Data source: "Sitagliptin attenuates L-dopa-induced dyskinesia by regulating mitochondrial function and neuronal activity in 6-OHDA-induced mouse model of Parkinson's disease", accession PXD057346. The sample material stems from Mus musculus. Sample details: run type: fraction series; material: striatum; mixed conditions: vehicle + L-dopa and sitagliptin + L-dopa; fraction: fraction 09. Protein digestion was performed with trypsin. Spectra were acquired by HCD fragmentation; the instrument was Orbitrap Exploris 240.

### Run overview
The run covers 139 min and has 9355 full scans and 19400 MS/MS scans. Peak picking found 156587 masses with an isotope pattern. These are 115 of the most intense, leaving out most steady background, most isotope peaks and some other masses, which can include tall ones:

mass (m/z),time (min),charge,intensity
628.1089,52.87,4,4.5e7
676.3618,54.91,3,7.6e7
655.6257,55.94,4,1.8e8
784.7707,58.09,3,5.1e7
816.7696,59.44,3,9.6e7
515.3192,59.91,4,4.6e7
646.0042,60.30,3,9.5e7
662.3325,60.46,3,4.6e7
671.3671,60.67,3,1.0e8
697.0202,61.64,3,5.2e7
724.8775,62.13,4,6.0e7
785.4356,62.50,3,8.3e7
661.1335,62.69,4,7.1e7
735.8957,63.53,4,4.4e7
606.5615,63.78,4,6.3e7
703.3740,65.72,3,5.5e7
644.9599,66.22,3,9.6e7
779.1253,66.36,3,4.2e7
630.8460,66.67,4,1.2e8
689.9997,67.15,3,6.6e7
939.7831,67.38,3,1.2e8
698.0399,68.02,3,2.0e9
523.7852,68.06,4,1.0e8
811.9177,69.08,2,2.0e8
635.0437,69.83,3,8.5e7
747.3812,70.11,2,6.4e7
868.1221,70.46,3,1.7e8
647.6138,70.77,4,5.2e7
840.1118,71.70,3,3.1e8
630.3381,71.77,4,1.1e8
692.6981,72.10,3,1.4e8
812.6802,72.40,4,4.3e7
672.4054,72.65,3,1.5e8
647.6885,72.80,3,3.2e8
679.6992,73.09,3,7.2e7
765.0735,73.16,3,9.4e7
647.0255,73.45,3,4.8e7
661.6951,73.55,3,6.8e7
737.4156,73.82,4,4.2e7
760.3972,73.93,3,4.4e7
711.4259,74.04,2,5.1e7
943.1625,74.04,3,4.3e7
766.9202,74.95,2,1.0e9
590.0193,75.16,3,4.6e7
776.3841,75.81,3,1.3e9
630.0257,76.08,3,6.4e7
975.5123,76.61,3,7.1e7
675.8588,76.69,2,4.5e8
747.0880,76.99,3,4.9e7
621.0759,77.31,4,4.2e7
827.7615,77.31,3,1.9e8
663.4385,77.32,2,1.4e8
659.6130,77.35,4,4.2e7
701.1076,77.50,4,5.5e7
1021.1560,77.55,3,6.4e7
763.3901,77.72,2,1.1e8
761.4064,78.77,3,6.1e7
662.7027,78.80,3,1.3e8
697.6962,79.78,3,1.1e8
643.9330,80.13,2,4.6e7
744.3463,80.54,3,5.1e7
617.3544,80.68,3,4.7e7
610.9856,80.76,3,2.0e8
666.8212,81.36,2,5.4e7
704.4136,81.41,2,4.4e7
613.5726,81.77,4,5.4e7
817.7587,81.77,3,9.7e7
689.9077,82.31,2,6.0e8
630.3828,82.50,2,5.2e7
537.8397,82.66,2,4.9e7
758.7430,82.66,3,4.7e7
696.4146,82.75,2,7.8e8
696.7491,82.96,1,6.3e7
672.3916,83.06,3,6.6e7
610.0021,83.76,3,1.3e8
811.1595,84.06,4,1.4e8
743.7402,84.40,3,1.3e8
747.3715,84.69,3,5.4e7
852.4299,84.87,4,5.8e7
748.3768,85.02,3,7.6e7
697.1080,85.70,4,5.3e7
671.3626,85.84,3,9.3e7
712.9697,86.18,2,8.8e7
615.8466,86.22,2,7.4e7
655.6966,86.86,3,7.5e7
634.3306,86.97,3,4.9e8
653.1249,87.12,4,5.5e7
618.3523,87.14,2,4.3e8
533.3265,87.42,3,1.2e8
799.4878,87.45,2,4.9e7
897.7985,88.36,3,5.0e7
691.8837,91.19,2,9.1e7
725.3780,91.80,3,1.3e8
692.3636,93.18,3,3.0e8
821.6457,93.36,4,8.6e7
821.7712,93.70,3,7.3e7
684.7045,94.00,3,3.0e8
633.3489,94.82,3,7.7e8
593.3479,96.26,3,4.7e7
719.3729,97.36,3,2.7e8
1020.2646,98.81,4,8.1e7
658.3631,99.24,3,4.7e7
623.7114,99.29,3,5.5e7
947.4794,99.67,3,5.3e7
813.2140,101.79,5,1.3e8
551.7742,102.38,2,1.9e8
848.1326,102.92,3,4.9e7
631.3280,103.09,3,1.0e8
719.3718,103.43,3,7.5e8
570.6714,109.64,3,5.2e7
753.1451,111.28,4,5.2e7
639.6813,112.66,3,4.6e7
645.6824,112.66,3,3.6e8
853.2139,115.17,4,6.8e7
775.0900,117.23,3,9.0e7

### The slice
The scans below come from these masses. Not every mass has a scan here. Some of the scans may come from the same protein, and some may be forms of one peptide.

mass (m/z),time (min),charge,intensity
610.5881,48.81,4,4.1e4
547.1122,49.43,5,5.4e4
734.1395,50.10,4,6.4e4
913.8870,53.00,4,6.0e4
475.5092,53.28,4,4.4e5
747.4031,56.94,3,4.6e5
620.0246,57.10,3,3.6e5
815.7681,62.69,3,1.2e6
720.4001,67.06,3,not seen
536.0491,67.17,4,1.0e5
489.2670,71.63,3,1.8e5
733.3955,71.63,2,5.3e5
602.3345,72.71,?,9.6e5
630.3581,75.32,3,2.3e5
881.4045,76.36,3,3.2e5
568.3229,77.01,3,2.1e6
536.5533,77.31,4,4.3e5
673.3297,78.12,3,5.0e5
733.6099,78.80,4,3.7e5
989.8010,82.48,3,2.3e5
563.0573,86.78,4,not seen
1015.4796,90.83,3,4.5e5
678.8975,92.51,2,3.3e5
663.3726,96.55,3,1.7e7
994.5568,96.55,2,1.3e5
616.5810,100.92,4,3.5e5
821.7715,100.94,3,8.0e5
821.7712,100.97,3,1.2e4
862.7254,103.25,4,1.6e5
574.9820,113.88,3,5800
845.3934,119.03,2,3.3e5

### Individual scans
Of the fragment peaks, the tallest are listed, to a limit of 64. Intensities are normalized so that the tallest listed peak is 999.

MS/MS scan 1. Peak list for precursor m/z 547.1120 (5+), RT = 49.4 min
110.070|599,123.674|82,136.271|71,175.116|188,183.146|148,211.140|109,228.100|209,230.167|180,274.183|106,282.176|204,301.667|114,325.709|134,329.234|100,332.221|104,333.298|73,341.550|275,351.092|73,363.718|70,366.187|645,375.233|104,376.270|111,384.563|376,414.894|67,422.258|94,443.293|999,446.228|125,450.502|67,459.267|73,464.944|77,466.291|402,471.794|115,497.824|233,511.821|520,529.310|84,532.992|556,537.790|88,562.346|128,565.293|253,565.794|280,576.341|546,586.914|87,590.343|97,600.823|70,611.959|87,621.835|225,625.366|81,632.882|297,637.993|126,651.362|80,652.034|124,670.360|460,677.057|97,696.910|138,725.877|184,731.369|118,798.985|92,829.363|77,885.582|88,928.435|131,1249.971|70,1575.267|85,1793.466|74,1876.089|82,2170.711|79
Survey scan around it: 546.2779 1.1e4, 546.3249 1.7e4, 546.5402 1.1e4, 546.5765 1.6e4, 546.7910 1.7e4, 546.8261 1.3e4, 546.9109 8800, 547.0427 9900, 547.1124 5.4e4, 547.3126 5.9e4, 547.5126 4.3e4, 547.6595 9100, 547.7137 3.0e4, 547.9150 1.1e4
Matched peaks: {"175.116": "y(1)", "446.228": "y(4)", "301.667": "y(5)(2+)", "731.369": "y(6)", "366.187": "y(6)(2+)", "565.293": "y(10)(2+)", "621.835": "y(11)(2+)", "414.894": "y(11)(3+)", "670.360": "y(12)(2+)", "885.582": "b(5)", "443.293": "b(5)(2+)", "511.821": "b(6)(2+)", "341.550": "b(6)(3+)", "576.341": "b(7)(2+)", "384.563": "b(7)(3+)", "632.882": "b(8)(2+)", "422.258": "b(8)(3+)", "696.910": "b(9)(2+)", "464.944": "b(9)(3+)", "829.363": "y(7)-NH3", "928.435": "y(8)-NH3", "725.877": "y(13)-NH3(2+)", "183.146": "int. PL-CO", "211.140": "int. PL", "282.176": "int. PLA", "110.070": "imm(H)", "230.167": "intact tag", "565.794": "y(10)(2+) iso1"}
Ranking:
1. [TMT6plex]-K[TMT6plex]VAAGHELQPLAIVDQ[Deamidated]RPSSR (prob. 99%)
From: Gap junction alpha-1 protein (Gja1, P23242)

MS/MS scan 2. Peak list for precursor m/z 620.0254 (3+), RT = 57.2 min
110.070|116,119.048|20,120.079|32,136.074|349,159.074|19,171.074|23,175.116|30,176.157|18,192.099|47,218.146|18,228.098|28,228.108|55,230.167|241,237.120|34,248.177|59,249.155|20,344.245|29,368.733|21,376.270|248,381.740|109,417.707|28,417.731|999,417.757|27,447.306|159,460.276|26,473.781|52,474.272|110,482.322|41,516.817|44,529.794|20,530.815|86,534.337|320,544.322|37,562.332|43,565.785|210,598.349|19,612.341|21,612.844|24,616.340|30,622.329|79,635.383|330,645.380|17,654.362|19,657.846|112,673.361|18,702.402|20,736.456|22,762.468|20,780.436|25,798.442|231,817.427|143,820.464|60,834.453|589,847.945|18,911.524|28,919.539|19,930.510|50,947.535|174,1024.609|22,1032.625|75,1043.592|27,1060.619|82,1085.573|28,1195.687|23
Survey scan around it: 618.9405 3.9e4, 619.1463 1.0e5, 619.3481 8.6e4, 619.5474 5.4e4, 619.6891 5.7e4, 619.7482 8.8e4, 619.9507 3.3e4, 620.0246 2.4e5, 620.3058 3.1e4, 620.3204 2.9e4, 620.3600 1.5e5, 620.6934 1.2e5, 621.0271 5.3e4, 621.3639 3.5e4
Matched peaks: {"376.270": "y(1)", "447.306": "y(2)", "534.337": "y(3)", "635.383": "y(4)", "798.442": "y(5)", "911.524": "y(6)", "1024.609": "y(7)", "834.453": "b(5)", "417.731": "b(5)(2+)", "947.535": "b(6)", "474.272": "b(6)(2+)", "1060.619": "b(7)", "530.815": "b(7)(2+)", "612.341": "b(8)(2+)", "780.436": "y(5)-H2O", "482.322": "b(2)-NH3", "645.380": "b(3)-NH3", "702.402": "b(4)-NH3", "817.427": "b(5)-NH3", "930.510": "b(6)-NH3", "1043.592": "b(7)-NH3", "919.539": "a(6)", "1032.625": "a(7)", "159.074": "int. SA", "136.074": "imm(Y)", "230.167": "intact tag", "612.844": "b(8)(2+) iso1"}
Ranking:
1. [TMT6plex]-RIYGDIIYTSAK[TMT6plex] (prob. 99%)
From: Succinate-semialdehyde dehydrogenase, mitochondrial (Aldh5a1, Q8BWF0)

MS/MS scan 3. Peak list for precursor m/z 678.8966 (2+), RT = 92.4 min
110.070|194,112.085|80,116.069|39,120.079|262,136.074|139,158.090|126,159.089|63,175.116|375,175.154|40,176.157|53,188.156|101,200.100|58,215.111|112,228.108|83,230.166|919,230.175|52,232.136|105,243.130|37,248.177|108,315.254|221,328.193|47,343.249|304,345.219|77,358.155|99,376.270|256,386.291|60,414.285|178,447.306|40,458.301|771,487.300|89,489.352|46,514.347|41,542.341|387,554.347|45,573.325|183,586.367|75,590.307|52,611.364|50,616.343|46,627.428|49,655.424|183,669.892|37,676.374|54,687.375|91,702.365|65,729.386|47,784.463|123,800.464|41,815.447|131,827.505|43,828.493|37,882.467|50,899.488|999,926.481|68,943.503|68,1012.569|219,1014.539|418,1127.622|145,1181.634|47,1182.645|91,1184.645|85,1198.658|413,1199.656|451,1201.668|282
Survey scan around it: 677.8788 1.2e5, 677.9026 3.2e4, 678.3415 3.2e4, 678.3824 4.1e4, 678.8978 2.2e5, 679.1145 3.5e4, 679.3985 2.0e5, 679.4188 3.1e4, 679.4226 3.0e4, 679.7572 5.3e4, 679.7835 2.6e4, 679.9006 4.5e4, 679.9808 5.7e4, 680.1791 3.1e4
Matched peaks: {"175.116": "y(1)", "232.136": "y(2)", "345.219": "y(3)", "458.301": "y(4)", "573.325": "y(5)", "702.365": "y(6)", "815.447": "y(7)", "943.503": "y(8)", "1014.539": "y(9)", "343.249": "b(1)", "414.285": "b(2)", "542.341": "b(3)", "655.424": "b(4)", "784.463": "b(5)", "899.488": "b(6)", "1012.569": "b(7)", "158.090": "y(1)-NH3", "215.111": "y(2)-NH3", "328.193": "y(3)-NH3", "926.481": "y(8)-NH3", "882.467": "b(6)-NH3", "315.254": "a(1)", "386.291": "a(2)", "514.347": "a(3)", "627.428": "a(4)", "669.892": "precursor-H2O(2+)", "200.100": "int. AQ", "243.130": "int. LE", "358.155": "int. LED", "112.085": "imm(R-NH3)", "230.166": "intact tag"}
Ranking:
1. [TMT6plex]-LAQLEDLIGR (prob. 99%)
From: Transient receptor potential cation channel subfamily M member 3 (Trpm3, J9SQF3)

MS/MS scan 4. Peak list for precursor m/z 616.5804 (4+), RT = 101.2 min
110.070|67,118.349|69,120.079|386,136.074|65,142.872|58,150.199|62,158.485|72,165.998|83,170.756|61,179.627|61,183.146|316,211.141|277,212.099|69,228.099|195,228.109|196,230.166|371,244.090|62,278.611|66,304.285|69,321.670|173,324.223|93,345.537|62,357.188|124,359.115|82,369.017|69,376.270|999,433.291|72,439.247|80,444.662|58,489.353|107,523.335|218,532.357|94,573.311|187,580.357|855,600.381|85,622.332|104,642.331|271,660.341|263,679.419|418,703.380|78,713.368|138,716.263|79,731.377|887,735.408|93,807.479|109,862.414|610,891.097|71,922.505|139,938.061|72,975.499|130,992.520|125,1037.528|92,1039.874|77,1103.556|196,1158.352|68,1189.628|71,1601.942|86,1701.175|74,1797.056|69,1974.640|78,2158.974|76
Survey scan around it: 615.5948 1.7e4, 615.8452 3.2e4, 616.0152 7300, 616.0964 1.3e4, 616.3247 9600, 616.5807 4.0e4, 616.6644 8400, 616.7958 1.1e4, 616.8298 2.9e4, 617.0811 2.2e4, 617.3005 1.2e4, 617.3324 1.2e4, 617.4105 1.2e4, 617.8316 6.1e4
Matched peaks: {"376.270": "y(1)", "523.335": "y(2)", "580.357": "y(3)", "679.419": "y(4)", "807.479": "y(5)", "573.311": "b(5)", "660.341": "b(6)", "731.377": "b(7)", "862.414": "b(8)", "975.499": "b(9)", "1103.556": "b(10)", "735.408": "y(11)-H2O(2+)", "642.331": "b(6)-H2O", "713.368": "b(7)-H2O", "703.380": "a(7)", "183.146": "int. PL-CO", "211.141": "int. PL", "324.223": "int. PLL", "439.247": "int. PLLD", "120.079": "imm(F)", "230.166": "intact tag"}
Ranking:
1. [TMT6plex]-AGGSASAMLQPLLDNQVGFK[TMT6plex] isolated at M+1 (prob. 90%)
From: Proteasome subunit beta type-1 (Psmb1, O09061)

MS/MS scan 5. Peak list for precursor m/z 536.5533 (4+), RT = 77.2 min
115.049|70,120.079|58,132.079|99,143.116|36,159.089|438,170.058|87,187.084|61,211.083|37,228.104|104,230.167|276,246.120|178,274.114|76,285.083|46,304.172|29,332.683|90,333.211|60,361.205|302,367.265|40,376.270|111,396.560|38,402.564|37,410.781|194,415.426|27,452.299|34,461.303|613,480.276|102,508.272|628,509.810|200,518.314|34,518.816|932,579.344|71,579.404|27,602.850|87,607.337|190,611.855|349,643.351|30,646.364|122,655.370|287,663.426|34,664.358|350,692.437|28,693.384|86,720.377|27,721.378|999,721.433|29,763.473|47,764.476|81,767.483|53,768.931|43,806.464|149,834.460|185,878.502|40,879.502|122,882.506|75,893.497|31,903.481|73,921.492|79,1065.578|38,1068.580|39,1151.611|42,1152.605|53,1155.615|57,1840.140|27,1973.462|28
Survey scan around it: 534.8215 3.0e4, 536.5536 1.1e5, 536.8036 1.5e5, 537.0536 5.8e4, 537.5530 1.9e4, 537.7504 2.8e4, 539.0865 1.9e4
Matched peaks: {"376.270": "y(1)", "367.265": "y(2)(2+)", "410.781": "y(3)(2+)", "461.303": "y(4)(2+)", "518.816": "y(5)(2+)", "611.855": "y(6)(2+)", "655.370": "y(7)(2+)", "768.931": "y(10)(2+)", "361.205": "b(1)", "508.272": "b(2)", "607.337": "b(3)", "664.358": "b(4)", "721.378": "b(5)", "834.460": "b(6)", "921.492": "b(7)", "452.299": "y(4)-H2O(2+)", "509.810": "y(5)-H2O(2+)", "602.850": "y(6)-H2O(2+)", "646.364": "y(7)-H2O(2+)", "903.481": "b(7)-H2O", "333.211": "a(1)", "480.276": "a(2)", "579.344": "a(3)", "693.384": "a(5)", "806.464": "a(6)", "893.497": "a(7)", "115.049": "int. GG", "246.120": "int. SW-CO", "274.114": "int. SW", "120.079": "imm(F)", "159.089": "imm(W)", "230.167": "intact tag"}
Ranking:
1. [TMT6plex]-MFVGGLSWDTSK[TMT6plex]K[TMT6plex] (prob. 99%)
From: Heterogeneous nuclear ribonucleoprotein A/B (Hnrnpab, Q99020)

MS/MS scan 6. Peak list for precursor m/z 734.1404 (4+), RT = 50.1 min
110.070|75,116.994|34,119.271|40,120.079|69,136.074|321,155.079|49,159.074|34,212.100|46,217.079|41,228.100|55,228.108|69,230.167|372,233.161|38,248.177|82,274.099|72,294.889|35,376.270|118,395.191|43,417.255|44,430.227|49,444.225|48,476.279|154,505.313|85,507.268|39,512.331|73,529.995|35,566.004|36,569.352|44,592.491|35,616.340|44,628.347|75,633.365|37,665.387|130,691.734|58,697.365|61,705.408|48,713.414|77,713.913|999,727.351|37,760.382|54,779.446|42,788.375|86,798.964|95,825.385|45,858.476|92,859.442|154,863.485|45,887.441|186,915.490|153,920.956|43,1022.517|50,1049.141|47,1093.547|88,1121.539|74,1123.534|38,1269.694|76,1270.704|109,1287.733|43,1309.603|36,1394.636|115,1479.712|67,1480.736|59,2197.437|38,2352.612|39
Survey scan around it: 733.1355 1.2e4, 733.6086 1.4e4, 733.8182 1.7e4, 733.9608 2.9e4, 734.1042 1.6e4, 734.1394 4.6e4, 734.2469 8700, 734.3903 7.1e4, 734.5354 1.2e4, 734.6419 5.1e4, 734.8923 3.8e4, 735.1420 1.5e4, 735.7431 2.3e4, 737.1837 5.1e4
Matched peaks: {"376.270": "y(1)", "505.313": "y(2)", "633.365": "y(3)", "858.476": "y(6)", "915.490": "y(7)", "665.387": "y(9)(2+)", "713.913": "y(10)(2+)", "476.279": "y(10)(3+)", "798.964": "y(12)(2+)", "863.485": "y(13)(2+)", "417.255": "b(3)", "628.347": "b(5)", "788.375": "b(6)", "887.441": "b(7)", "444.225": "b(7)(2+)", "1121.539": "b(9)", "1394.636": "b(12)", "616.340": "y(3)-NH3", "705.408": "y(10)-NH3(2+)", "233.161": "a(2)", "760.382": "a(6)", "1093.547": "a(9)", "155.079": "int. PG", "159.074": "int. AS", "212.100": "int. PN", "217.079": "int. SE", "274.099": "int. SEG", "512.331": "int. PGK[TMT6plex]", "569.352": "int. PGK[TMT6plex]G", "120.079": "imm(F)", "136.074": "imm(Y)", "230.167": "intact tag"}
Ranking:
1. FLRPNC[Carbamidomethyl]VYASEGLPGK[TMT6plex]GPGAQEK[TMT6plex] (prob. 99%)
From: Potassium voltage-gated channel subfamily B member 1 (Kcnb1, Q03717)

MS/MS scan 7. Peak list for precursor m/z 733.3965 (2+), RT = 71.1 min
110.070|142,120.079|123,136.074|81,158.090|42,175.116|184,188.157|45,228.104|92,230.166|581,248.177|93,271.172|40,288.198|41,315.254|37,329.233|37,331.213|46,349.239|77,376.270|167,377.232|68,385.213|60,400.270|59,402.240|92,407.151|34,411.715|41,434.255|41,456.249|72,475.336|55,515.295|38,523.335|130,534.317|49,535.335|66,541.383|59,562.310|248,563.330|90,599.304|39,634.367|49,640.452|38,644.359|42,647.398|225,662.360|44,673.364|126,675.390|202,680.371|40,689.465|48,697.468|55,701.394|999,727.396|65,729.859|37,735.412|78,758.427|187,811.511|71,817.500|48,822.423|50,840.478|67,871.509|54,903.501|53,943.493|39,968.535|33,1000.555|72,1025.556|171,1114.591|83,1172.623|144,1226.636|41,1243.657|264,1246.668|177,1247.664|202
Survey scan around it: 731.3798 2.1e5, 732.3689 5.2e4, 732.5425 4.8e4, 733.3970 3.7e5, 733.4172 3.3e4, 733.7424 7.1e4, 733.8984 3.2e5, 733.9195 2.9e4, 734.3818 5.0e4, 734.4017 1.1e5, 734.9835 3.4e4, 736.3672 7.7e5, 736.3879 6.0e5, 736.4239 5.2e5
Matched peaks: {"175.116": "y(1)", "288.198": "y(2)", "402.240": "y(3)", "644.359": "y(5)", "377.232": "b(1)", "434.255": "b(2)", "562.310": "b(3)", "675.390": "b(4)", "822.423": "b(5)", "158.090": "y(1)-NH3", "271.172": "y(2)-NH3", "385.213": "y(3)-NH3", "727.396": "y(6)-CH4SO", "840.478": "y(7)-CH4SO", "968.535": "y(8)-CH4SO", "1025.556": "y(9)-CH4SO", "758.427": "b(5)-CH4SO", "871.509": "b(6)-CH4SO", "1000.555": "b(7)-CH4SO", "1114.591": "b(8)-CH4SO", "349.239": "a(1)", "534.317": "a(3)", "647.398": "a(4)", "701.394": "precursor-CH4SO(2+)", "120.079": "imm(F)", "230.166": "intact tag"}
Ranking:
1. [TMT6plex]-FGQIM[Oxidation]IENLR (prob. 99%)
From: Leucine carboxyl methyltransferase 1 (Lcmt1, A2RTH5)

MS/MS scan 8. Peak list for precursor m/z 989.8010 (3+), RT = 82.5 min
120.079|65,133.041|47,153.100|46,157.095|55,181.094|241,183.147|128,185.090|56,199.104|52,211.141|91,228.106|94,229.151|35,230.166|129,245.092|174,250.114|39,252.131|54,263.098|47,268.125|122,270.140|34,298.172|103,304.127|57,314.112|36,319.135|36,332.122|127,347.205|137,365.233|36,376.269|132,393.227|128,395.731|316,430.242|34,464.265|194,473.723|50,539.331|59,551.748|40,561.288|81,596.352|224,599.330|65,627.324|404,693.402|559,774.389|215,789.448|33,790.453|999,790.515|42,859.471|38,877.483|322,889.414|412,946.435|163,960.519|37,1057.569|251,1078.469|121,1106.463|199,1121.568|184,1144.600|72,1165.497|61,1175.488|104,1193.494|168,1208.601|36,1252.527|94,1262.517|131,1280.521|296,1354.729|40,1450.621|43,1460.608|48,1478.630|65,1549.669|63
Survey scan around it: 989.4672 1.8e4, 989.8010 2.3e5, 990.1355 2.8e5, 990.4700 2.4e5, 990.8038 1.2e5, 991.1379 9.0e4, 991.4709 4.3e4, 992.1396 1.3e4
Matched peaks: {"376.269": "y(1)", "539.331": "y(2)", "596.352": "y(3)", "693.402": "y(4)", "347.205": "y(4)(2+)", "790.453": "y(5)", "395.731": "y(5)(2+)", "877.483": "y(6)", "1121.568": "y(8)", "561.288": "y(8)(2+)", "1208.601": "y(9)", "393.227": "b(1)", "464.265": "b(2)", "627.324": "b(3)", "774.389": "b(4)", "889.414": "b(5)", "946.435": "b(6)", "1106.463": "b(7)", "1193.494": "b(8)", "1280.521": "b(9)", "1478.630": "b(11)", "1549.669": "b(12)", "859.471": "y(6)-H2O", "430.242": "y(6)-H2O(2+)", "960.519": "y(7)-CH4SO", "1057.569": "y(8)-CH4SO", "1144.600": "y(9)-CH4SO", "1354.729": "y(11)-CH4SO", "1175.488": "b(8)-H2O", "1262.517": "b(9)-H2O", "1460.608": "b(11)-H2O", "365.233": "a(1)", "599.330": "a(3)", "1078.469": "a(7)", "1165.497": "a(8)", "1252.527": "a(9)", "1450.621": "a(11)", "157.095": "int. SP-CO", "181.094": "int. PT-H2O", "183.147": "int. PL-CO", "185.090": "int. SP", "199.104": "int. PT", "211.141": "int. PL", "245.092": "int. PM[Oxidation]", "252.131": "int. PPG", "263.098": "int. FN[Deamidated]", "270.140": "int. PTA", "298.172": "int. PLS", "314.112": "int. SPM[Oxidation]-H2O", "332.122": "int. SPM[Oxidation]", "120.079": "imm(F)", "133.041": "imm(C(cam))", "230.166": "intact tag"}
Ranking:
1. [TMT6plex]-YAYFN[Deamidated]GC[Carbamidomethyl]SSPTAPLSPM[Oxidation]SPPGYK[TMT6plex] (prob. 95%)
From: Gap junction alpha-1 protein (Gja1, P23242)

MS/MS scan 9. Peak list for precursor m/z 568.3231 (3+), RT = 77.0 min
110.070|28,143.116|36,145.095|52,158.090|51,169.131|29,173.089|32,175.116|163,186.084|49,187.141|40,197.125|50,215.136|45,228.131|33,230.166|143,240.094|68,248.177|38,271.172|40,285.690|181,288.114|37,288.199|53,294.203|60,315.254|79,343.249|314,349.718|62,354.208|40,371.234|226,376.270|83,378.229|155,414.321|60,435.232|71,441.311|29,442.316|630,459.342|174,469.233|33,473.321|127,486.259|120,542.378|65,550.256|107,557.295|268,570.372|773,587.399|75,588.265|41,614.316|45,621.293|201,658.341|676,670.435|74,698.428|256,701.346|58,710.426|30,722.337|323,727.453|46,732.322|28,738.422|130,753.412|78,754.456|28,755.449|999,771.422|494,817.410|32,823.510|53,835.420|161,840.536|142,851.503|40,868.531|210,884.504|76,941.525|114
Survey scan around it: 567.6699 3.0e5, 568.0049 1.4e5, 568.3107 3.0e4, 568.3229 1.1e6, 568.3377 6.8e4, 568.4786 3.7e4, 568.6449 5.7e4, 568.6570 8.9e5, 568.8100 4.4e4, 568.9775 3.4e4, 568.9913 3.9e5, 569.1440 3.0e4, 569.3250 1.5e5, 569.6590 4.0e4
Matched peaks: {"175.116": "y(1)", "288.199": "y(2)", "435.232": "y(3)", "550.256": "y(4)", "621.293": "y(5)", "722.337": "y(6)", "835.420": "y(7)", "343.249": "b(1)", "442.316": "b(2)", "570.372": "b(3)", "698.428": "b(4)", "755.449": "b(5)", "868.531": "b(6)", "158.090": "y(1)-NH3", "271.172": "y(2)-NH3", "371.234": "y(3)-CH4SO", "486.259": "y(4)-CH4SO", "557.295": "y(5)-CH4SO", "658.341": "y(6)-CH4SO", "771.422": "y(7)-CH4SO", "817.410": "y(7)-H2O", "884.504": "y(8)-CH4SO", "941.525": "y(9)-CH4SO", "738.422": "b(5)-NH3", "851.503": "b(6)-NH3", "315.254": "a(1)", "414.321": "a(2)", "542.378": "a(3)", "670.435": "a(4)", "727.453": "a(5)", "840.536": "a(6)", "145.095": "int. TA-CO", "173.089": "int. TA", "186.084": "int. QG", "187.141": "int. LT-CO", "197.125": "int. LT-H2O", "215.136": "int. LT", "228.131": "int. VQ", "288.114": "int. TAD", "230.166": "intact tag"}
Ranking:
1. [TMT6plex]-LVQQGLLTADM[Oxidation]LR (prob. 99%)
From: ATP-dependent RNA helicase SUPV3L1, mitochondrial (Supv3l1, Q80YD1)

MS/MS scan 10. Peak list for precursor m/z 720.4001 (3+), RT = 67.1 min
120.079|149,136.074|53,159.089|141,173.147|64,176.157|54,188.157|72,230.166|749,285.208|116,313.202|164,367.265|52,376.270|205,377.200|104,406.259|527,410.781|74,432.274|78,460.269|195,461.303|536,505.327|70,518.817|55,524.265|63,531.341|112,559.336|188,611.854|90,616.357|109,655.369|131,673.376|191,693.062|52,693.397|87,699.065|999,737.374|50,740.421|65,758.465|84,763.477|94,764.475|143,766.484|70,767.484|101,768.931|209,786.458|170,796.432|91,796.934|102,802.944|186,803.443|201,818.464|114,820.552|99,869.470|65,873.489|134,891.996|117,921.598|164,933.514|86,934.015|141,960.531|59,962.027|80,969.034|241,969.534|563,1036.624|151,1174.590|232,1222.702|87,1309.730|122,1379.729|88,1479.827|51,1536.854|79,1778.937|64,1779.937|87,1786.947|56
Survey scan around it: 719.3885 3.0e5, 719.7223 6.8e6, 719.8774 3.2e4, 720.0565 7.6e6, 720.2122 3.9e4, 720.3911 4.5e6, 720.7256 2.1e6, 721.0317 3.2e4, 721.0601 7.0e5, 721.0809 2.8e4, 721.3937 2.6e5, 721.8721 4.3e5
Relative to scan 5, this peptide measures about 15.99 Da heavier. Recurring here: that scan's y(1), y(2)(2+), y(3)(2+), y(4)(2+), y(5)(2+), y(6)(2+), y(7)(2+) and y(10)(2+). Moved by the same mass: scan 5's b(1) to 377.200, b(2) to 524.265, b(5) to 737.374.
Matched peaks: {"376.270": "y(1)", "367.265": "y(2)(2+)", "820.552": "y(3)", "410.781": "y(3)(2+)", "921.598": "y(4)", "461.303": "y(4)(2+)", "1036.624": "y(5)", "518.817": "y(5)(2+)", "1222.702": "y(6)", "611.854": "y(6)(2+)", "1309.730": "y(7)", "655.369": "y(7)(2+)", "1479.827": "y(9)", "740.421": "y(9)(2+)", "1536.854": "y(10)", "768.931": "y(10)(2+)", "818.464": "y(11)(2+)", "891.996": "y(12)(2+)", "377.200": "b(1)", "524.265": "b(2)", "737.374": "b(5)", "460.269": "b(2)-CH4SO", "559.336": "b(3)-CH4SO", "616.357": "b(4)-CH4SO", "673.376": "b(5)-CH4SO", "786.458": "b(6)-CH4SO", "873.489": "b(7)-CH4SO", "1174.590": "b(9)-CH4SO", "699.065": "precursor-CH4SO(3+)", "120.079": "imm(F)", "159.089": "imm(W)", "230.166": "intact tag"}
Ranking:
1. [TMT6plex]-M[Oxidation]FVGGLSWDTSK[TMT6plex]K[TMT6plex] (prob. 99%)
From: Heterogeneous nuclear ribonucleoprotein A/B (Hnrnpab, Q99020)

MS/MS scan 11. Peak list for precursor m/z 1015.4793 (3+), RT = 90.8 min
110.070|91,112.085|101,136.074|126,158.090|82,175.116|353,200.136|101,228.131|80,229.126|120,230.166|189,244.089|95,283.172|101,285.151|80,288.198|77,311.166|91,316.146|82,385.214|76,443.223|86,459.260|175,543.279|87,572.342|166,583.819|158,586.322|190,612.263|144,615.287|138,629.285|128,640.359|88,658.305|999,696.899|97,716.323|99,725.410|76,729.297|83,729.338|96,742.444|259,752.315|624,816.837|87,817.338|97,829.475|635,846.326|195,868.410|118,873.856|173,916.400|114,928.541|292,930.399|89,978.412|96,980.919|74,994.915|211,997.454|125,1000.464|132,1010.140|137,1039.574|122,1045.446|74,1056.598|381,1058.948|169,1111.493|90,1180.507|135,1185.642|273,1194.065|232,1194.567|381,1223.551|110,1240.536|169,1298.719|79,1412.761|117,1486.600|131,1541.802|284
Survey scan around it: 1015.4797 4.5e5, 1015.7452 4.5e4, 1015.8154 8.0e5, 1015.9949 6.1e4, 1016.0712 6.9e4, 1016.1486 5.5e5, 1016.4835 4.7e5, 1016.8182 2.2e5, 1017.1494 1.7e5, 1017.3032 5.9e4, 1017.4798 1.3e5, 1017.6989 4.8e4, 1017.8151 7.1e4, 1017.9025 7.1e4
Matched peaks: no assignments
Ranking: unidentified

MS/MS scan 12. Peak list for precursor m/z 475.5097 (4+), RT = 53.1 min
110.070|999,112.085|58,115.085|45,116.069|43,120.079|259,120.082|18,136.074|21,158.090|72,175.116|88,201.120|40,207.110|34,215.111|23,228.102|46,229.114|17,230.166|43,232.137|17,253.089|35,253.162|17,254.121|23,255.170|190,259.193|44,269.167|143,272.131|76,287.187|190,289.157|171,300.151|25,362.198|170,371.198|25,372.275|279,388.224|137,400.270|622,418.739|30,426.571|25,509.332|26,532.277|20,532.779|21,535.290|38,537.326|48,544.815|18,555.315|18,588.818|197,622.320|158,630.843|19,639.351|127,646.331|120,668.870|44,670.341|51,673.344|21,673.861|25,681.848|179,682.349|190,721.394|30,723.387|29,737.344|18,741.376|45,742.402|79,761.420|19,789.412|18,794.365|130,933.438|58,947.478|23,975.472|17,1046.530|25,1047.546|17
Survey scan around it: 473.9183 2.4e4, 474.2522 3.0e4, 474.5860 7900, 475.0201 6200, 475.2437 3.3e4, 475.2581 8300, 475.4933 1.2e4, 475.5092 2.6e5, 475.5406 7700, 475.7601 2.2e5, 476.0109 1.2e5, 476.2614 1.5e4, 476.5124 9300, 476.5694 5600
Matched peaks: {"175.116": "y(1)", "232.137": "y(2)", "289.157": "y(3)", "388.224": "y(4)", "535.290": "y(5)", "622.320": "y(6)", "737.344": "y(7)", "794.365": "y(8)", "532.277": "y(10)(2+)", "588.818": "y(11)(2+)", "646.331": "y(12)(2+)", "681.848": "y(13)(2+)", "287.187": "b(1)", "400.270": "b(2)", "537.326": "b(3)", "269.167": "b(3)(2+)", "723.387": "b(5)", "362.198": "b(5)(2+)", "418.739": "b(6)(2+)", "639.351": "b(10)(2+)", "426.571": "b(10)(3+)", "158.090": "y(1)-NH3", "215.111": "y(2)-NH3", "272.131": "y(3)-NH3", "371.198": "y(4)-NH3", "933.438": "y(9)-NH3", "1046.530": "y(10)-NH3", "741.376": "y(14)-H2O(2+)", "544.815": "b(8)-NH3(2+)", "630.843": "b(10)-NH3(2+)", "673.861": "b(11)-H2O(2+)", "259.193": "a(1)", "372.275": "a(2)", "509.332": "a(3)", "201.120": "int. DL-CO", "229.114": "int. DL", "300.151": "int. ADL", "110.070": "imm(H)", "112.085": "imm(R-NH3)", "120.079": "imm(F)", "230.166": "intact tag", "532.779": "y(10)(2+) iso1", "682.349": "y(13)(2+) iso1"}
Ranking:
1. [TMT6plex]-GLHADLLRGDSFVGGR (prob. 99%)
From: Succinate-semialdehyde dehydrogenase, mitochondrial (Aldh5a1, Q8BWF0)

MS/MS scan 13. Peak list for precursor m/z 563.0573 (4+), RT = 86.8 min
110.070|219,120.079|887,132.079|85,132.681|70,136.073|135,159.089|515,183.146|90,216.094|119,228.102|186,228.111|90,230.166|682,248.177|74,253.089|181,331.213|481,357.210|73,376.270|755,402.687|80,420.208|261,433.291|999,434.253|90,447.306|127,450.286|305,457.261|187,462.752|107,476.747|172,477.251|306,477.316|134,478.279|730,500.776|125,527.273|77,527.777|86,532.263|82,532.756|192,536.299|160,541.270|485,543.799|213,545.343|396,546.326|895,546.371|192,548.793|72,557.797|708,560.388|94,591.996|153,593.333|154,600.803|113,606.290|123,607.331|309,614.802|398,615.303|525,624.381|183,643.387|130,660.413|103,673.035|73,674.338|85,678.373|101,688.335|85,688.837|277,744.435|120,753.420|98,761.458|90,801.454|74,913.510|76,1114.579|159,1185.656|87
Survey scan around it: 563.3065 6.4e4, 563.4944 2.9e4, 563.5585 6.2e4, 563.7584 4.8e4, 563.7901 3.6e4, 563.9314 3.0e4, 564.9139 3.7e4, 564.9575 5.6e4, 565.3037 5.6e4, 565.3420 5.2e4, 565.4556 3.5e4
Matched peaks: {"376.270": "y(1)", "433.291": "y(2)", "546.371": "y(3)", "660.413": "y(4)", "761.458": "y(5)", "253.089": "b(2)", "420.208": "b(5)(2+)", "476.747": "b(6)(2+)", "541.270": "b(7)(2+)", "614.802": "b(8)(2+)", "688.335": "b(9)(2+)", "643.387": "y(4)-NH3", "744.435": "y(5)-NH3", "532.263": "b(7)-H2O(2+)", "532.756": "b(7)-NH3(2+)", "606.290": "b(8)-NH3(2+)", "110.070": "imm(H)", "120.079": "imm(F)", "230.166": "intact tag", "615.303": "b(8)(2+) iso1"}
Ranking:
1. DHK[TMT6plex]DNLEFFLTNLGK[TMT6plex] (prob. 99%)
From: Fatty acid synthase (Fasn, P19096)

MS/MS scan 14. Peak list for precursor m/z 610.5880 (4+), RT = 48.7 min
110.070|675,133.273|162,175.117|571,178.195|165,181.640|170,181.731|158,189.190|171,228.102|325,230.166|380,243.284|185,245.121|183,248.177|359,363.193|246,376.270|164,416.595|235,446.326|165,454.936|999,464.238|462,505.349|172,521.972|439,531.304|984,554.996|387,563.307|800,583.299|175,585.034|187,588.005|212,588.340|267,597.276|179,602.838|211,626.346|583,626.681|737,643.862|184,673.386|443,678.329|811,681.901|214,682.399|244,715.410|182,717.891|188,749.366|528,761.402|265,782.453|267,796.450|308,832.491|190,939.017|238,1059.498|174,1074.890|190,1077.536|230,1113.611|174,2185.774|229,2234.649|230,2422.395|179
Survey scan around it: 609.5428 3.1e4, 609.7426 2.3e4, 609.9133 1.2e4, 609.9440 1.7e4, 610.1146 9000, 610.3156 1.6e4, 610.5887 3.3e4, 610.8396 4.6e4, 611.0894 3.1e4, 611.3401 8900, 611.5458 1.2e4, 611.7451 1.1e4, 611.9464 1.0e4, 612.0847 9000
Matched peaks: {"175.117": "y(1)", "363.193": "y(3)", "464.238": "y(4)", "563.307": "y(5)", "678.329": "y(6)", "749.366": "y(7)", "1077.536": "y(10)", "416.595": "b(6)(3+)", "681.901": "b(7)(2+)", "454.936": "b(7)(3+)", "796.450": "b(9)(2+)", "531.304": "b(9)(3+)", "588.005": "b(11)(3+)", "939.017": "b(12)(2+)", "626.346": "b(12)(3+)", "245.121": "y(2)-NH3", "673.386": "b(7)-NH3(2+)", "715.410": "int. LK[TMT6plex]ED", "230.166": "intact tag", "588.340": "b(11)(3+) iso1", "626.681": "b(12)(3+) iso1", "682.399": "b(7)(2+) iso1"}
Ranking:
1. [TMT6plex]-VYRLK[TMT6plex]EDTQVADVTTSR (prob. 99%)
From: Fatty acid synthase (Fasn, P19096)

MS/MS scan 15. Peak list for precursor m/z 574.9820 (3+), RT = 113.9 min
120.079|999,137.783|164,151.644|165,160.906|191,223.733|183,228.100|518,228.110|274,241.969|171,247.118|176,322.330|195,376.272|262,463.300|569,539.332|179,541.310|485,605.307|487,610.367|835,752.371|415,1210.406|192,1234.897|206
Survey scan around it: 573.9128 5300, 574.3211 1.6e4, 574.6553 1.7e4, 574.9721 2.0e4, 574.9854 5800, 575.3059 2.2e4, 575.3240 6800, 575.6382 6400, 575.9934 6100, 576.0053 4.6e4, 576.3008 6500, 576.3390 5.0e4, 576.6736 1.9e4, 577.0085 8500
Matched peaks: {"376.272": "y(1)", "463.300": "y(2)", "610.367": "y(3)", "605.307": "b(3)", "752.371": "b(4)", "541.310": "b(3)-CH4SO", "120.079": "imm(F)"}
Ranking:
1. [TMT6plex]-M[Oxidation]LDFFTIFSK[TMT6plex] (prob. 99%)
From: Signal recognition particle receptor subunit alpha (Srpra, Q9DBG7)

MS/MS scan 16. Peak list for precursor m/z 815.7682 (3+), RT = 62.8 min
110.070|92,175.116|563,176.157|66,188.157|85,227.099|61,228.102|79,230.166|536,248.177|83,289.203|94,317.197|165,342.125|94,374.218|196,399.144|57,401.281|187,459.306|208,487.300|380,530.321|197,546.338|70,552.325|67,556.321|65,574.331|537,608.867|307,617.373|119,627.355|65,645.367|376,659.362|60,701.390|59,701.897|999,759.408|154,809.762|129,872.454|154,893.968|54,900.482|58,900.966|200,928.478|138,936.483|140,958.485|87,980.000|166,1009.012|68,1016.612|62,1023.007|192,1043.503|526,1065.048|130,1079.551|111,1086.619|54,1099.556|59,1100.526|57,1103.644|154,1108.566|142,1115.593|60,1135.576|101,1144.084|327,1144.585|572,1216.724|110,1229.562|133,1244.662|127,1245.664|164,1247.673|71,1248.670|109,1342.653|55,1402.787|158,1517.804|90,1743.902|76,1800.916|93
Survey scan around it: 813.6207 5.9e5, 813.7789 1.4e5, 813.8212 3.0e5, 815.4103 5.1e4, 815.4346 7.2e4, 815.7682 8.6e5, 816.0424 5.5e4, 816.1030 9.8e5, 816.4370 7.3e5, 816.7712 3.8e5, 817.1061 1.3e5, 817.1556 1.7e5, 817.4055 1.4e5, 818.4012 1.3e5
Matched peaks: {"175.116": "y(1)", "401.281": "y(3)", "530.321": "y(4)", "659.362": "y(5)", "1016.612": "y(6)", "1103.644": "y(7)", "552.325": "y(7)(2+)", "1216.724": "y(8)", "608.867": "y(8)(2+)", "1402.787": "y(10)", "701.897": "y(10)(2+)", "1517.804": "y(11)", "759.408": "y(11)(2+)", "1743.902": "y(13)", "872.454": "y(13)(2+)", "1800.916": "y(14)", "900.966": "y(14)(2+)", "936.483": "y(15)(2+)", "980.000": "y(16)(2+)", "1065.048": "y(18)(2+)", "317.197": "b(1)", "374.218": "b(2)", "487.300": "b(3)", "574.331": "b(4)", "645.367": "b(5)", "928.478": "b(8)", "1043.503": "b(9)", "1100.526": "b(10)", "1229.562": "b(11)", "1342.653": "b(12)", "893.968": "b(14)(2+)", "958.485": "b(15)(2+)", "1023.007": "b(16)(2+)", "1079.551": "b(17)(2+)", "1086.619": "y(7)-NH3", "556.321": "b(4)-H2O", "627.355": "b(5)-H2O", "289.203": "a(1)", "459.306": "a(3)", "546.338": "a(4)", "617.373": "a(5)", "900.482": "a(8)", "809.762": "precursor-H2O(3+)", "227.099": "int. PE", "342.125": "int. PEN[Deamidated]", "399.144": "int. GPEN[Deamidated]", "230.166": "intact tag"}
Ranking:
1. [TMT6plex]-SGLSAGPEN[Deamidated]GELSK[TMT6plex]EELIR (prob. 99%)
From: Signal recognition particle receptor subunit alpha (Srpra, Q9DBG7)

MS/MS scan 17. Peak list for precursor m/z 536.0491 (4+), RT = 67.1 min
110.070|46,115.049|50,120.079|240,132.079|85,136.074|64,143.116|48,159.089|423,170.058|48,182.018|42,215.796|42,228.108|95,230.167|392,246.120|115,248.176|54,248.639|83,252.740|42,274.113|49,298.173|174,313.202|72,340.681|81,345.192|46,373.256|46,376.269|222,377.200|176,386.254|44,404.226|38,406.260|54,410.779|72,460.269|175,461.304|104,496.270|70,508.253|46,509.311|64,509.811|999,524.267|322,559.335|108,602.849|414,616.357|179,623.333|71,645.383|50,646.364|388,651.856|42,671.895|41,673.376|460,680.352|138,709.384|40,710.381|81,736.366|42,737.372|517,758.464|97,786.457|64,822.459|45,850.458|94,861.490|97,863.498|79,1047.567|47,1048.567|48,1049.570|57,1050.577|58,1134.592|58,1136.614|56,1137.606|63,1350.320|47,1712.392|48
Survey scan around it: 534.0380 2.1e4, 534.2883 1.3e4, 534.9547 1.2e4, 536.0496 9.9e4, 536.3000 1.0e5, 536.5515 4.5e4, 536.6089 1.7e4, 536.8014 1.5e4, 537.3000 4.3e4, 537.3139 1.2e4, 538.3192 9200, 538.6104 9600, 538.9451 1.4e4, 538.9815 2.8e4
Against scan 10, the neutral mass is about 18.01 Da lighter. Recurring here: scan 10's b(1), b(2), b(5), y(1), y(3)(2+) and y(4)(2+). Moved by the same mass, divided by the ion's charge: that scan's y(5)(2+) to 509.811, y(6)(2+) to 602.849, y(7)(2+) to 646.364.
Matched peaks: {"376.269": "y(1)", "410.779": "y(3)(2+)", "461.304": "y(4)(2+)", "509.811": "y(5)(2+)", "602.849": "y(6)(2+)", "646.364": "y(7)(2+)", "377.200": "b(1)", "524.267": "b(2)", "623.333": "b(3)", "680.352": "b(4)", "737.372": "b(5)", "850.458": "b(6)", "460.269": "b(2)-CH4SO", "559.335": "b(3)-CH4SO", "616.357": "b(4)-CH4SO", "673.376": "b(5)-CH4SO", "786.457": "b(6)-CH4SO", "496.270": "a(2)", "709.384": "a(5)", "822.459": "a(6)", "115.049": "int. GG", "246.120": "int. SW-CO", "274.113": "int. SW", "120.079": "imm(F)", "159.089": "imm(W)", "230.167": "intact tag"}
Ranking:
1. [TMT6plex]-M[Oxidation]FVGGLSWD[Dehydrated]TSK[TMT6plex]K[TMT6plex] (prob. 80%)
2. [TMT6plex]-M[Oxidation]FVGGLSWDT[Dehydrated]SK[TMT6plex]K[TMT6plex] (prob. 5%)
Localization is not certain.
From: Heterogeneous nuclear ribonucleoprotein A/B (Hnrnpab, Q99020)

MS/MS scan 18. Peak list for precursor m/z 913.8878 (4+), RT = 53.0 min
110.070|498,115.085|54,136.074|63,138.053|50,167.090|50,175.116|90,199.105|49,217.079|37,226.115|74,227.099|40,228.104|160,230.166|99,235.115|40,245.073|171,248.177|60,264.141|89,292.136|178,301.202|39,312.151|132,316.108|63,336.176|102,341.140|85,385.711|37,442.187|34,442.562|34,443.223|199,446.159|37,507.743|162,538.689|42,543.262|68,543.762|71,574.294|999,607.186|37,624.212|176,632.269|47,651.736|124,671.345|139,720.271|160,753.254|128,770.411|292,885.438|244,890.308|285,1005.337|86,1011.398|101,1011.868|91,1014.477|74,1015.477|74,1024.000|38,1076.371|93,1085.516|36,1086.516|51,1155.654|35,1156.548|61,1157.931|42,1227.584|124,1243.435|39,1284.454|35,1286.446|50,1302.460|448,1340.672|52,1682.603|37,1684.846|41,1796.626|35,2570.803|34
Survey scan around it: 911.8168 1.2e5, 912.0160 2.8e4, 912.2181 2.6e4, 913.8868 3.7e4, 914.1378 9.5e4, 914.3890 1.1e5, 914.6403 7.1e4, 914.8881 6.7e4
Matched peaks: {"175.116": "y(1)", "624.212": "y(4)", "753.254": "y(5)", "890.308": "y(6)", "1005.337": "y(7)", "1076.371": "y(8)", "538.689": "y(8)(2+)", "1302.460": "y(10)", "651.736": "y(10)(2+)", "1796.626": "y(14)", "720.271": "y(17)(3+)", "301.202": "b(1)", "574.294": "b(4)", "671.345": "b(5)", "770.411": "b(6)", "885.438": "b(7)", "1014.477": "b(8)", "1085.516": "b(9)", "1156.548": "b(10)", "1227.584": "b(11)", "1340.672": "b(12)", "607.186": "y(4)-NH3", "1284.454": "y(10)-H2O", "199.105": "int. PE-CO", "217.079": "int. DT", "226.115": "int. PQ", "227.099": "int. PE", "235.115": "int. HP", "245.073": "int. DE", "292.136": "int. PGH", "312.151": "int. DPV", "316.108": "int. DEA", "341.140": "int. PQD", "442.187": "int. PQDT", "632.269": "int. PGHPQD", "110.070": "imm(H)", "136.074": "imm(Y)", "230.166": "intact tag", "1015.477": "b(8) iso1"}
Ranking:
1. [TMT6plex]-ATGDPVDEAAALPGHPQDTYDPEADHEC[Carbamidomethyl]C[Carbamidomethyl]ER (prob. 99%)
From: Potassium voltage-gated channel subfamily A member 2 (Kcna2, P63141)

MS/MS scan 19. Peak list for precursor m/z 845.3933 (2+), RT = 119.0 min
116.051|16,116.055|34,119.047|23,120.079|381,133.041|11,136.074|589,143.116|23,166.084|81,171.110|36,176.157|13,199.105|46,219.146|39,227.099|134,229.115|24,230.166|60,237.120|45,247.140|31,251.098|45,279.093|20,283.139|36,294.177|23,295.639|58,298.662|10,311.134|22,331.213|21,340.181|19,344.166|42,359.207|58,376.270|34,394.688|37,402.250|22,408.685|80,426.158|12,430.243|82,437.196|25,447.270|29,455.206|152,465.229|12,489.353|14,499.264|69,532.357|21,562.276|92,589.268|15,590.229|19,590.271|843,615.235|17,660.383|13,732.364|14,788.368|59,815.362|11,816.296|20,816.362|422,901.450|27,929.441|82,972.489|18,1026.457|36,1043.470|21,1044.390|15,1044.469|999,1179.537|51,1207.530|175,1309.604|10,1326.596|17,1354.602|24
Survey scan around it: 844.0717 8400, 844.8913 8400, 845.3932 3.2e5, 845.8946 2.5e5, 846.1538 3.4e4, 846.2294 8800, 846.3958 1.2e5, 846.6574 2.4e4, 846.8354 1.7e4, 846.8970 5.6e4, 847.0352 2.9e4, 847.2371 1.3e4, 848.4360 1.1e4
Matched peaks: {"166.084": "y(1)", "237.120": "y(2)", "359.207": "b(1)", "430.243": "b(2)", "590.271": "b(3)", "816.362": "b(5)", "929.441": "b(6)", "1044.469": "b(7)", "1207.530": "b(8)", "1354.602": "b(9)", "1026.457": "b(7)-H2O", "331.213": "a(1)", "402.250": "a(2)", "562.276": "a(3)", "788.368": "a(5)", "901.450": "a(6)", "1179.537": "a(8)", "1326.596": "a(9)", "143.116": "int. VA-CO", "171.110": "int. VA", "199.105": "int. PE-CO", "219.146": "int. FV-CO", "227.099": "int. PE", "229.115": "int. LD", "247.140": "int. FV", "251.098": "int. DY-CO", "279.093": "int. DY", "283.139": "int. YF-CO", "311.134": "int. YF", "340.181": "int. PEL", "426.158": "int. DYF", "455.206": "int. PELD", "120.079": "imm(F)", "133.041": "imm(C(cam))", "136.074": "imm(Y)", "230.166": "intact tag"}
Ranking:
1. [TMT6plex]-EAC[Carbamidomethyl]PELDYFVAF (prob. 99%)
From: Fatty acid synthase (Fasn, P19096)

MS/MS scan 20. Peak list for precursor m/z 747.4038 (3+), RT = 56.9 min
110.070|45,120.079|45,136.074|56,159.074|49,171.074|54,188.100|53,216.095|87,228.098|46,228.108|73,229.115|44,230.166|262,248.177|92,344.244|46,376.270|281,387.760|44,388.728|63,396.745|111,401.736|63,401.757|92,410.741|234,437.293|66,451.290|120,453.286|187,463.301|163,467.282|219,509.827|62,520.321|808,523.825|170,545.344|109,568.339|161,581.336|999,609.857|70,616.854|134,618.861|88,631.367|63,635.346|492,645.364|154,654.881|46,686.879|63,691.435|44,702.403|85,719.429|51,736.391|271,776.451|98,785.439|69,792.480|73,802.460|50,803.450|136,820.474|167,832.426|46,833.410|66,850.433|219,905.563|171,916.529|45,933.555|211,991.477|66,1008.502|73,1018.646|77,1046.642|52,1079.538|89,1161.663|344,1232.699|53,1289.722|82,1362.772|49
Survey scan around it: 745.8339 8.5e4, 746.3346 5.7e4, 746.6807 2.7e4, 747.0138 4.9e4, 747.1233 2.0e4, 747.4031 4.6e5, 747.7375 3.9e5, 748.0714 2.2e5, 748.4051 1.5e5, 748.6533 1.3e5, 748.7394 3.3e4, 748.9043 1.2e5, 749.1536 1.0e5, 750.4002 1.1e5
Matched peaks: {"376.270": "y(1)", "463.301": "y(2)", "520.321": "y(3)", "635.346": "y(4)", "736.391": "y(5)", "850.433": "y(6)", "1008.502": "y(8)", "1079.538": "y(9)", "719.429": "b(4)", "820.474": "b(5)", "410.741": "b(5)(2+)", "933.555": "b(6)", "467.282": "b(6)(2+)", "1046.642": "b(7)", "523.825": "b(7)(2+)", "1161.663": "b(8)", "581.336": "b(8)(2+)", "1232.699": "b(9)", "616.854": "b(9)(2+)", "1289.722": "b(10)", "645.364": "b(10)(2+)", "832.426": "y(6)-H2O", "833.410": "y(6)-NH3", "991.477": "y(8)-NH3", "631.367": "b(3)-NH3", "702.403": "b(4)-NH3", "802.460": "b(5)-H2O", "803.450": "b(5)-NH3", "401.736": "b(5)-H2O(2+)", "916.529": "b(6)-NH3", "686.879": "b(11)-H2O(2+)", "691.435": "a(4)", "792.480": "a(5)", "905.563": "a(6)", "1018.646": "a(7)", "159.074": "int. GT", "188.100": "int. TN-CO", "216.095": "int. TN", "229.115": "int. LN[Deamidated]", "136.074": "imm(Y)", "230.166": "intact tag"}
Ranking:
1. [TMT6plex]-RVYATILN[Deamidated]AGTNTDGSK[TMT6plex] (prob. 99%)
From: Fatty acid synthase (Fasn, P19096)

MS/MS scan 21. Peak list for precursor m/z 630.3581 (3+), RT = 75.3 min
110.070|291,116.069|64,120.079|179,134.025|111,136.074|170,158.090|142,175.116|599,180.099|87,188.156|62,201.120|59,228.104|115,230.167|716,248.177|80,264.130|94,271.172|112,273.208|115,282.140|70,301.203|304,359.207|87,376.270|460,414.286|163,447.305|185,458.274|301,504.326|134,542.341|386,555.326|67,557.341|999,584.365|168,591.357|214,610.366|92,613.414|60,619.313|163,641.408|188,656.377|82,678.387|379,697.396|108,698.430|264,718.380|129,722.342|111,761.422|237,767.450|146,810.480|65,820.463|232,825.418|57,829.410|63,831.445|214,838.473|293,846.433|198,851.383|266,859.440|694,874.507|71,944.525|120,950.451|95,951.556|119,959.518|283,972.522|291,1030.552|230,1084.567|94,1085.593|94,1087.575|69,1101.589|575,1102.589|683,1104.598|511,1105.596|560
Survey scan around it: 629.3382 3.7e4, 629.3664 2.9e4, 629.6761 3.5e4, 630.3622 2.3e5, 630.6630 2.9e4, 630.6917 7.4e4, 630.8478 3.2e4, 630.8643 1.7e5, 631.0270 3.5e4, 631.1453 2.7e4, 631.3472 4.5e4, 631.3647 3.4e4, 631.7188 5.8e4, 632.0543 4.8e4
Matched peaks: {"376.270": "y(1)", "504.326": "y(2)", "591.357": "y(3)", "678.387": "y(4)", "825.418": "y(5)", "359.207": "b(1)", "458.274": "b(2)", "557.341": "b(3)", "838.473": "b(6)", "951.556": "b(7)", "761.422": "y(5)-CH4SO", "874.507": "y(6)-CH4SO", "820.463": "b(6)-H2O", "810.480": "a(6)", "264.130": "int. PPS-H2O", "282.140": "int. PPS", "230.167": "intact tag"}
Ranking:
1. [TMT6plex]-EVVPPSIIM[Oxidation]SSQK[TMT6plex] (prob. 99%)
From: NADH dehydrogenase [ubiquinone] 1 alpha subcomplex subunit 7 (Ndufa7, Q9Z1P6)

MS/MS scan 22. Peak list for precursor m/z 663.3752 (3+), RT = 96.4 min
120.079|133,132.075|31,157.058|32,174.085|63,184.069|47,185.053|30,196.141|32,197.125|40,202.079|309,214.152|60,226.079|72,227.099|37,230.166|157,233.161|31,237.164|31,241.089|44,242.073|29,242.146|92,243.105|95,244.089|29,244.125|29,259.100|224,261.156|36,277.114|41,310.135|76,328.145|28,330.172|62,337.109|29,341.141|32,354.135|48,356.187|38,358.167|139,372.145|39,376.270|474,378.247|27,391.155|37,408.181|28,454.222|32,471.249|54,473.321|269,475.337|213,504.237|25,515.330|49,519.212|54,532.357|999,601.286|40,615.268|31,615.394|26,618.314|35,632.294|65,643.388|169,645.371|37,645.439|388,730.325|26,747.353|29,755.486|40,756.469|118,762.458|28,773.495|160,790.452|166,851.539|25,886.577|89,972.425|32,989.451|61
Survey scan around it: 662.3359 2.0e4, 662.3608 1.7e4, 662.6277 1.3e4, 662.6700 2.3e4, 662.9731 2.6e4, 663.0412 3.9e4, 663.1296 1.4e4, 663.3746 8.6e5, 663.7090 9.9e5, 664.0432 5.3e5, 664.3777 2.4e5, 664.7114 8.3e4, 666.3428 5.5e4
Matched peaks: {"376.270": "y(1)", "473.321": "y(2)", "237.164": "y(2)(2+)", "645.371": "y(4)", "515.330": "b(3)", "643.388": "b(4)", "790.452": "b(5)", "615.394": "a(4)", "762.458": "a(5)", "310.135": "int. PET-H2O", "328.145": "int. PET", "120.079": "imm(F)", "230.166": "intact tag"}
Ranking:
1. [TMT6plex]-TLAQFPETLLGDPK[TMT6plex] (prob. 90%)
From: Potassium voltage-gated channel subfamily A member 2 (Kcna2, P63141)

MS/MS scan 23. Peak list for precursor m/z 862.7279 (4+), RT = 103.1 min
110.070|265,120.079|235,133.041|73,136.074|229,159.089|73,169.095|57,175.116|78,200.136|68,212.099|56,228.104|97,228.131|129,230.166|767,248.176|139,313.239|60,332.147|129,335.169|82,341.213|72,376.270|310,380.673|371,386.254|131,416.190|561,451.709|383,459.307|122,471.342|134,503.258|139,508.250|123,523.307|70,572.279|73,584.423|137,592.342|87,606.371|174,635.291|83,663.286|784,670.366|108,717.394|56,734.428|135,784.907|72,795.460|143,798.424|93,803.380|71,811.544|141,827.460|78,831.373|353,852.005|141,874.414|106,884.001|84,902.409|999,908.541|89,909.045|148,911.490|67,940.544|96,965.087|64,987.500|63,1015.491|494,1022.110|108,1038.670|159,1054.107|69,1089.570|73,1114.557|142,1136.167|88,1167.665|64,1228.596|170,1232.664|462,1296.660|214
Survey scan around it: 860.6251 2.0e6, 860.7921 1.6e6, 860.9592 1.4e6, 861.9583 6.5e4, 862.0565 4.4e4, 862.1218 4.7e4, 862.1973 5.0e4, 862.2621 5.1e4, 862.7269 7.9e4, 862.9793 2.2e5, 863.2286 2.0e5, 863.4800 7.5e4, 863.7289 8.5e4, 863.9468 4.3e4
Matched peaks: {"376.270": "y(1)", "523.307": "y(2)", "670.366": "y(3)", "798.424": "y(4)", "1296.660": "y(9)", "827.460": "y(10)(2+)", "884.001": "y(11)(2+)", "940.544": "y(12)(2+)", "1054.107": "y(14)(2+)", "1167.665": "y(17)(2+)", "503.258": "b(3)", "663.286": "b(4)", "831.373": "b(6)", "902.409": "b(7)", "1015.491": "b(8)", "1114.557": "b(9)", "1228.596": "b(11)", "459.307": "y(2)-CH4SO", "606.371": "y(3)-CH4SO", "734.428": "y(4)-CH4SO", "1232.664": "y(9)-CH4SO", "795.460": "y(10)-CH4SO(2+)", "852.005": "y(11)-CH4SO(2+)", "908.541": "y(12)-CH4SO(2+)", "1022.110": "y(14)-CH4SO(2+)", "635.291": "a(4)", "803.380": "a(6)", "874.414": "a(7)", "987.500": "a(8)", "228.131": "int. GGI", "341.213": "int. INL", "584.423": "int. LLK[TMT6plex]", "120.079": "imm(F)", "133.041": "imm(C(cam))", "230.166": "intact tag", "909.045": "y(12)-CH4SO(2+) iso1"}
Ranking:
1. [TMT6plex]-SGEC[Carbamidomethyl]PAALVGGINLLLK[TMT6plex]PNTSVQFM[Oxidation]K[TMT6plex] (prob. 99%)
From: Fatty acid synthase (Fasn, P19096)

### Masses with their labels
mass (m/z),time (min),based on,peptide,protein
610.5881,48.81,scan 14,[TMT6plex]-VYRLK[TMT6plex]EDTQVADVTTSR,Fasn
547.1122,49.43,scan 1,[TMT6plex]-K[TMT6plex]VAAGHELQPLAIVDQ[Deamidated]RPSSR,Gja1
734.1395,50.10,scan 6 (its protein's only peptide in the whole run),FLRPNC[Carbamidomethyl]VYASEGLPGK[TMT6plex]GPGAQEK[TMT6plex],Kcnb1 (rests on one peptide)
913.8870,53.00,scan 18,[TMT6plex]-ATGDPVDEAAALPGHPQDTYDPEADHEC[Carbamidomethyl]C[Carbamidomethyl]ER,Kcna2
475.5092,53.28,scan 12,[TMT6plex]-GLHADLLRGDSFVGGR,Aldh5a1
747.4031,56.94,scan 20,[TMT6plex]-RVYATILN[Deamidated]AGTNTDGSK[TMT6plex],Fasn
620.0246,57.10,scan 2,[TMT6plex]-RIYGDIIYTSAK[TMT6plex],Aldh5a1
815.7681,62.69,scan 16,[TMT6plex]-SGLSAGPEN[Deamidated]GELSK[TMT6plex]EELIR,Srpra
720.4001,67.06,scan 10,[TMT6plex]-M[Oxidation]FVGGLSWDTSK[TMT6plex]K[TMT6plex],Hnrnpab
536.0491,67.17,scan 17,[TMT6plex]-M[Oxidation]FVGGLSWD[Dehydrated]TSK[TMT6plex]K[TMT6plex] (site uncertain),Hnrnpab
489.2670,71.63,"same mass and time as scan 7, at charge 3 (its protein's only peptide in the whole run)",[TMT6plex]-FGQIM[Oxidation]IENLR,Lcmt1 (rests on one peptide)
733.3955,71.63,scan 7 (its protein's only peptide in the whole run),[TMT6plex]-FGQIM[Oxidation]IENLR,Lcmt1 (rests on one peptide)
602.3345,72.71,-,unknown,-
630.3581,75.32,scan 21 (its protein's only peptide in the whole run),[TMT6plex]-EVVPPSIIM[Oxidation]SSQK[TMT6plex],Ndufa7 (rests on one peptide)
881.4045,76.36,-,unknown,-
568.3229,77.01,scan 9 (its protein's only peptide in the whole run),[TMT6plex]-LVQQGLLTADM[Oxidation]LR,Supv3l1 (rests on one peptide)
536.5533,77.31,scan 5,[TMT6plex]-MFVGGLSWDTSK[TMT6plex]K[TMT6plex],Hnrnpab
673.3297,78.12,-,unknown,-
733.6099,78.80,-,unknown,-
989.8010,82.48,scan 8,[TMT6plex]-YAYFN[Deamidated]GC[Carbamidomethyl]SSPTAPLSPM[Oxidation]SPPGYK[TMT6plex],Gja1
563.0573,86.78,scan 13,DHK[TMT6plex]DNLEFFLTNLGK[TMT6plex],Fasn
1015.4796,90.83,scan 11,unknown,-
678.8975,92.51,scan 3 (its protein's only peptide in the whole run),[TMT6plex]-LAQLEDLIGR,Trpm3 (rests on one peptide)
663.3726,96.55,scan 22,[TMT6plex]-TLAQFPETLLGDPK[TMT6plex],Kcna2
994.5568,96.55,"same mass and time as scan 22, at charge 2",[TMT6plex]-TLAQFPETLLGDPK[TMT6plex],Kcna2
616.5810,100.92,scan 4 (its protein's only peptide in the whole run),[TMT6plex]-AGGSASAMLQPLLDNQVGFK[TMT6plex] isolated at M+1,Psmb1 (rests on one peptide)
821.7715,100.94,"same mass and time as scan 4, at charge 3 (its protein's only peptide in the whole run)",[TMT6plex]-AGGSASAMLQPLLDNQVGFK[TMT6plex] isolated at M+1,Psmb1 (rests on one peptide)
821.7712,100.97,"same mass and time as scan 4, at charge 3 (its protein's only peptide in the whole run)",[TMT6plex]-AGGSASAMLQPLLDNQVGFK[TMT6plex] isolated at M+1,Psmb1 (rests on one peptide)
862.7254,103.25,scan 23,[TMT6plex]-SGEC[Carbamidomethyl]PAALVGGINLLLK[TMT6plex]PNTSVQFM[Oxidation]K[TMT6plex],Fasn
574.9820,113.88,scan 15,[TMT6plex]-M[Oxidation]LDFFTIFSK[TMT6plex],Srpra
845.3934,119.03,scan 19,[TMT6plex]-EAC[Carbamidomethyl]PELDYFVAF,Fasn

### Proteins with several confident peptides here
- Scans 1 and 8: 2 peptides of Gap junction alpha-1 protein (Gja1, P23242). These scans cover residues 265-287 and 346-366 of its 382 residues.
- Scans 2 and 12: 2 peptides of Succinate-semialdehyde dehydrogenase, mitochondrial (Aldh5a1, Q8BWF0). These scans cover residues 41-56 and 161-172 of its 523 residues.
- Scans 13, 14, 19, 20 and 23: 5 peptides of Fatty acid synthase (Fasn, P19096). These scans cover residues 177-202, 241-257, 788-802, 1067-1083 and 2001-2012 of its 2504 residues.
- Scans 15 and 16: 2 peptides of Signal recognition particle receptor subunit alpha (Srpra, Q9DBG7). These scans cover residues 1-10 and 192-210 of its 636 residues.
- Scans 18 and 22: 2 peptides of Potassium voltage-gated channel subfamily A member 2 (Kcna2, P63141). These scans cover residues 4-34 and 50-63 of its 499 residues.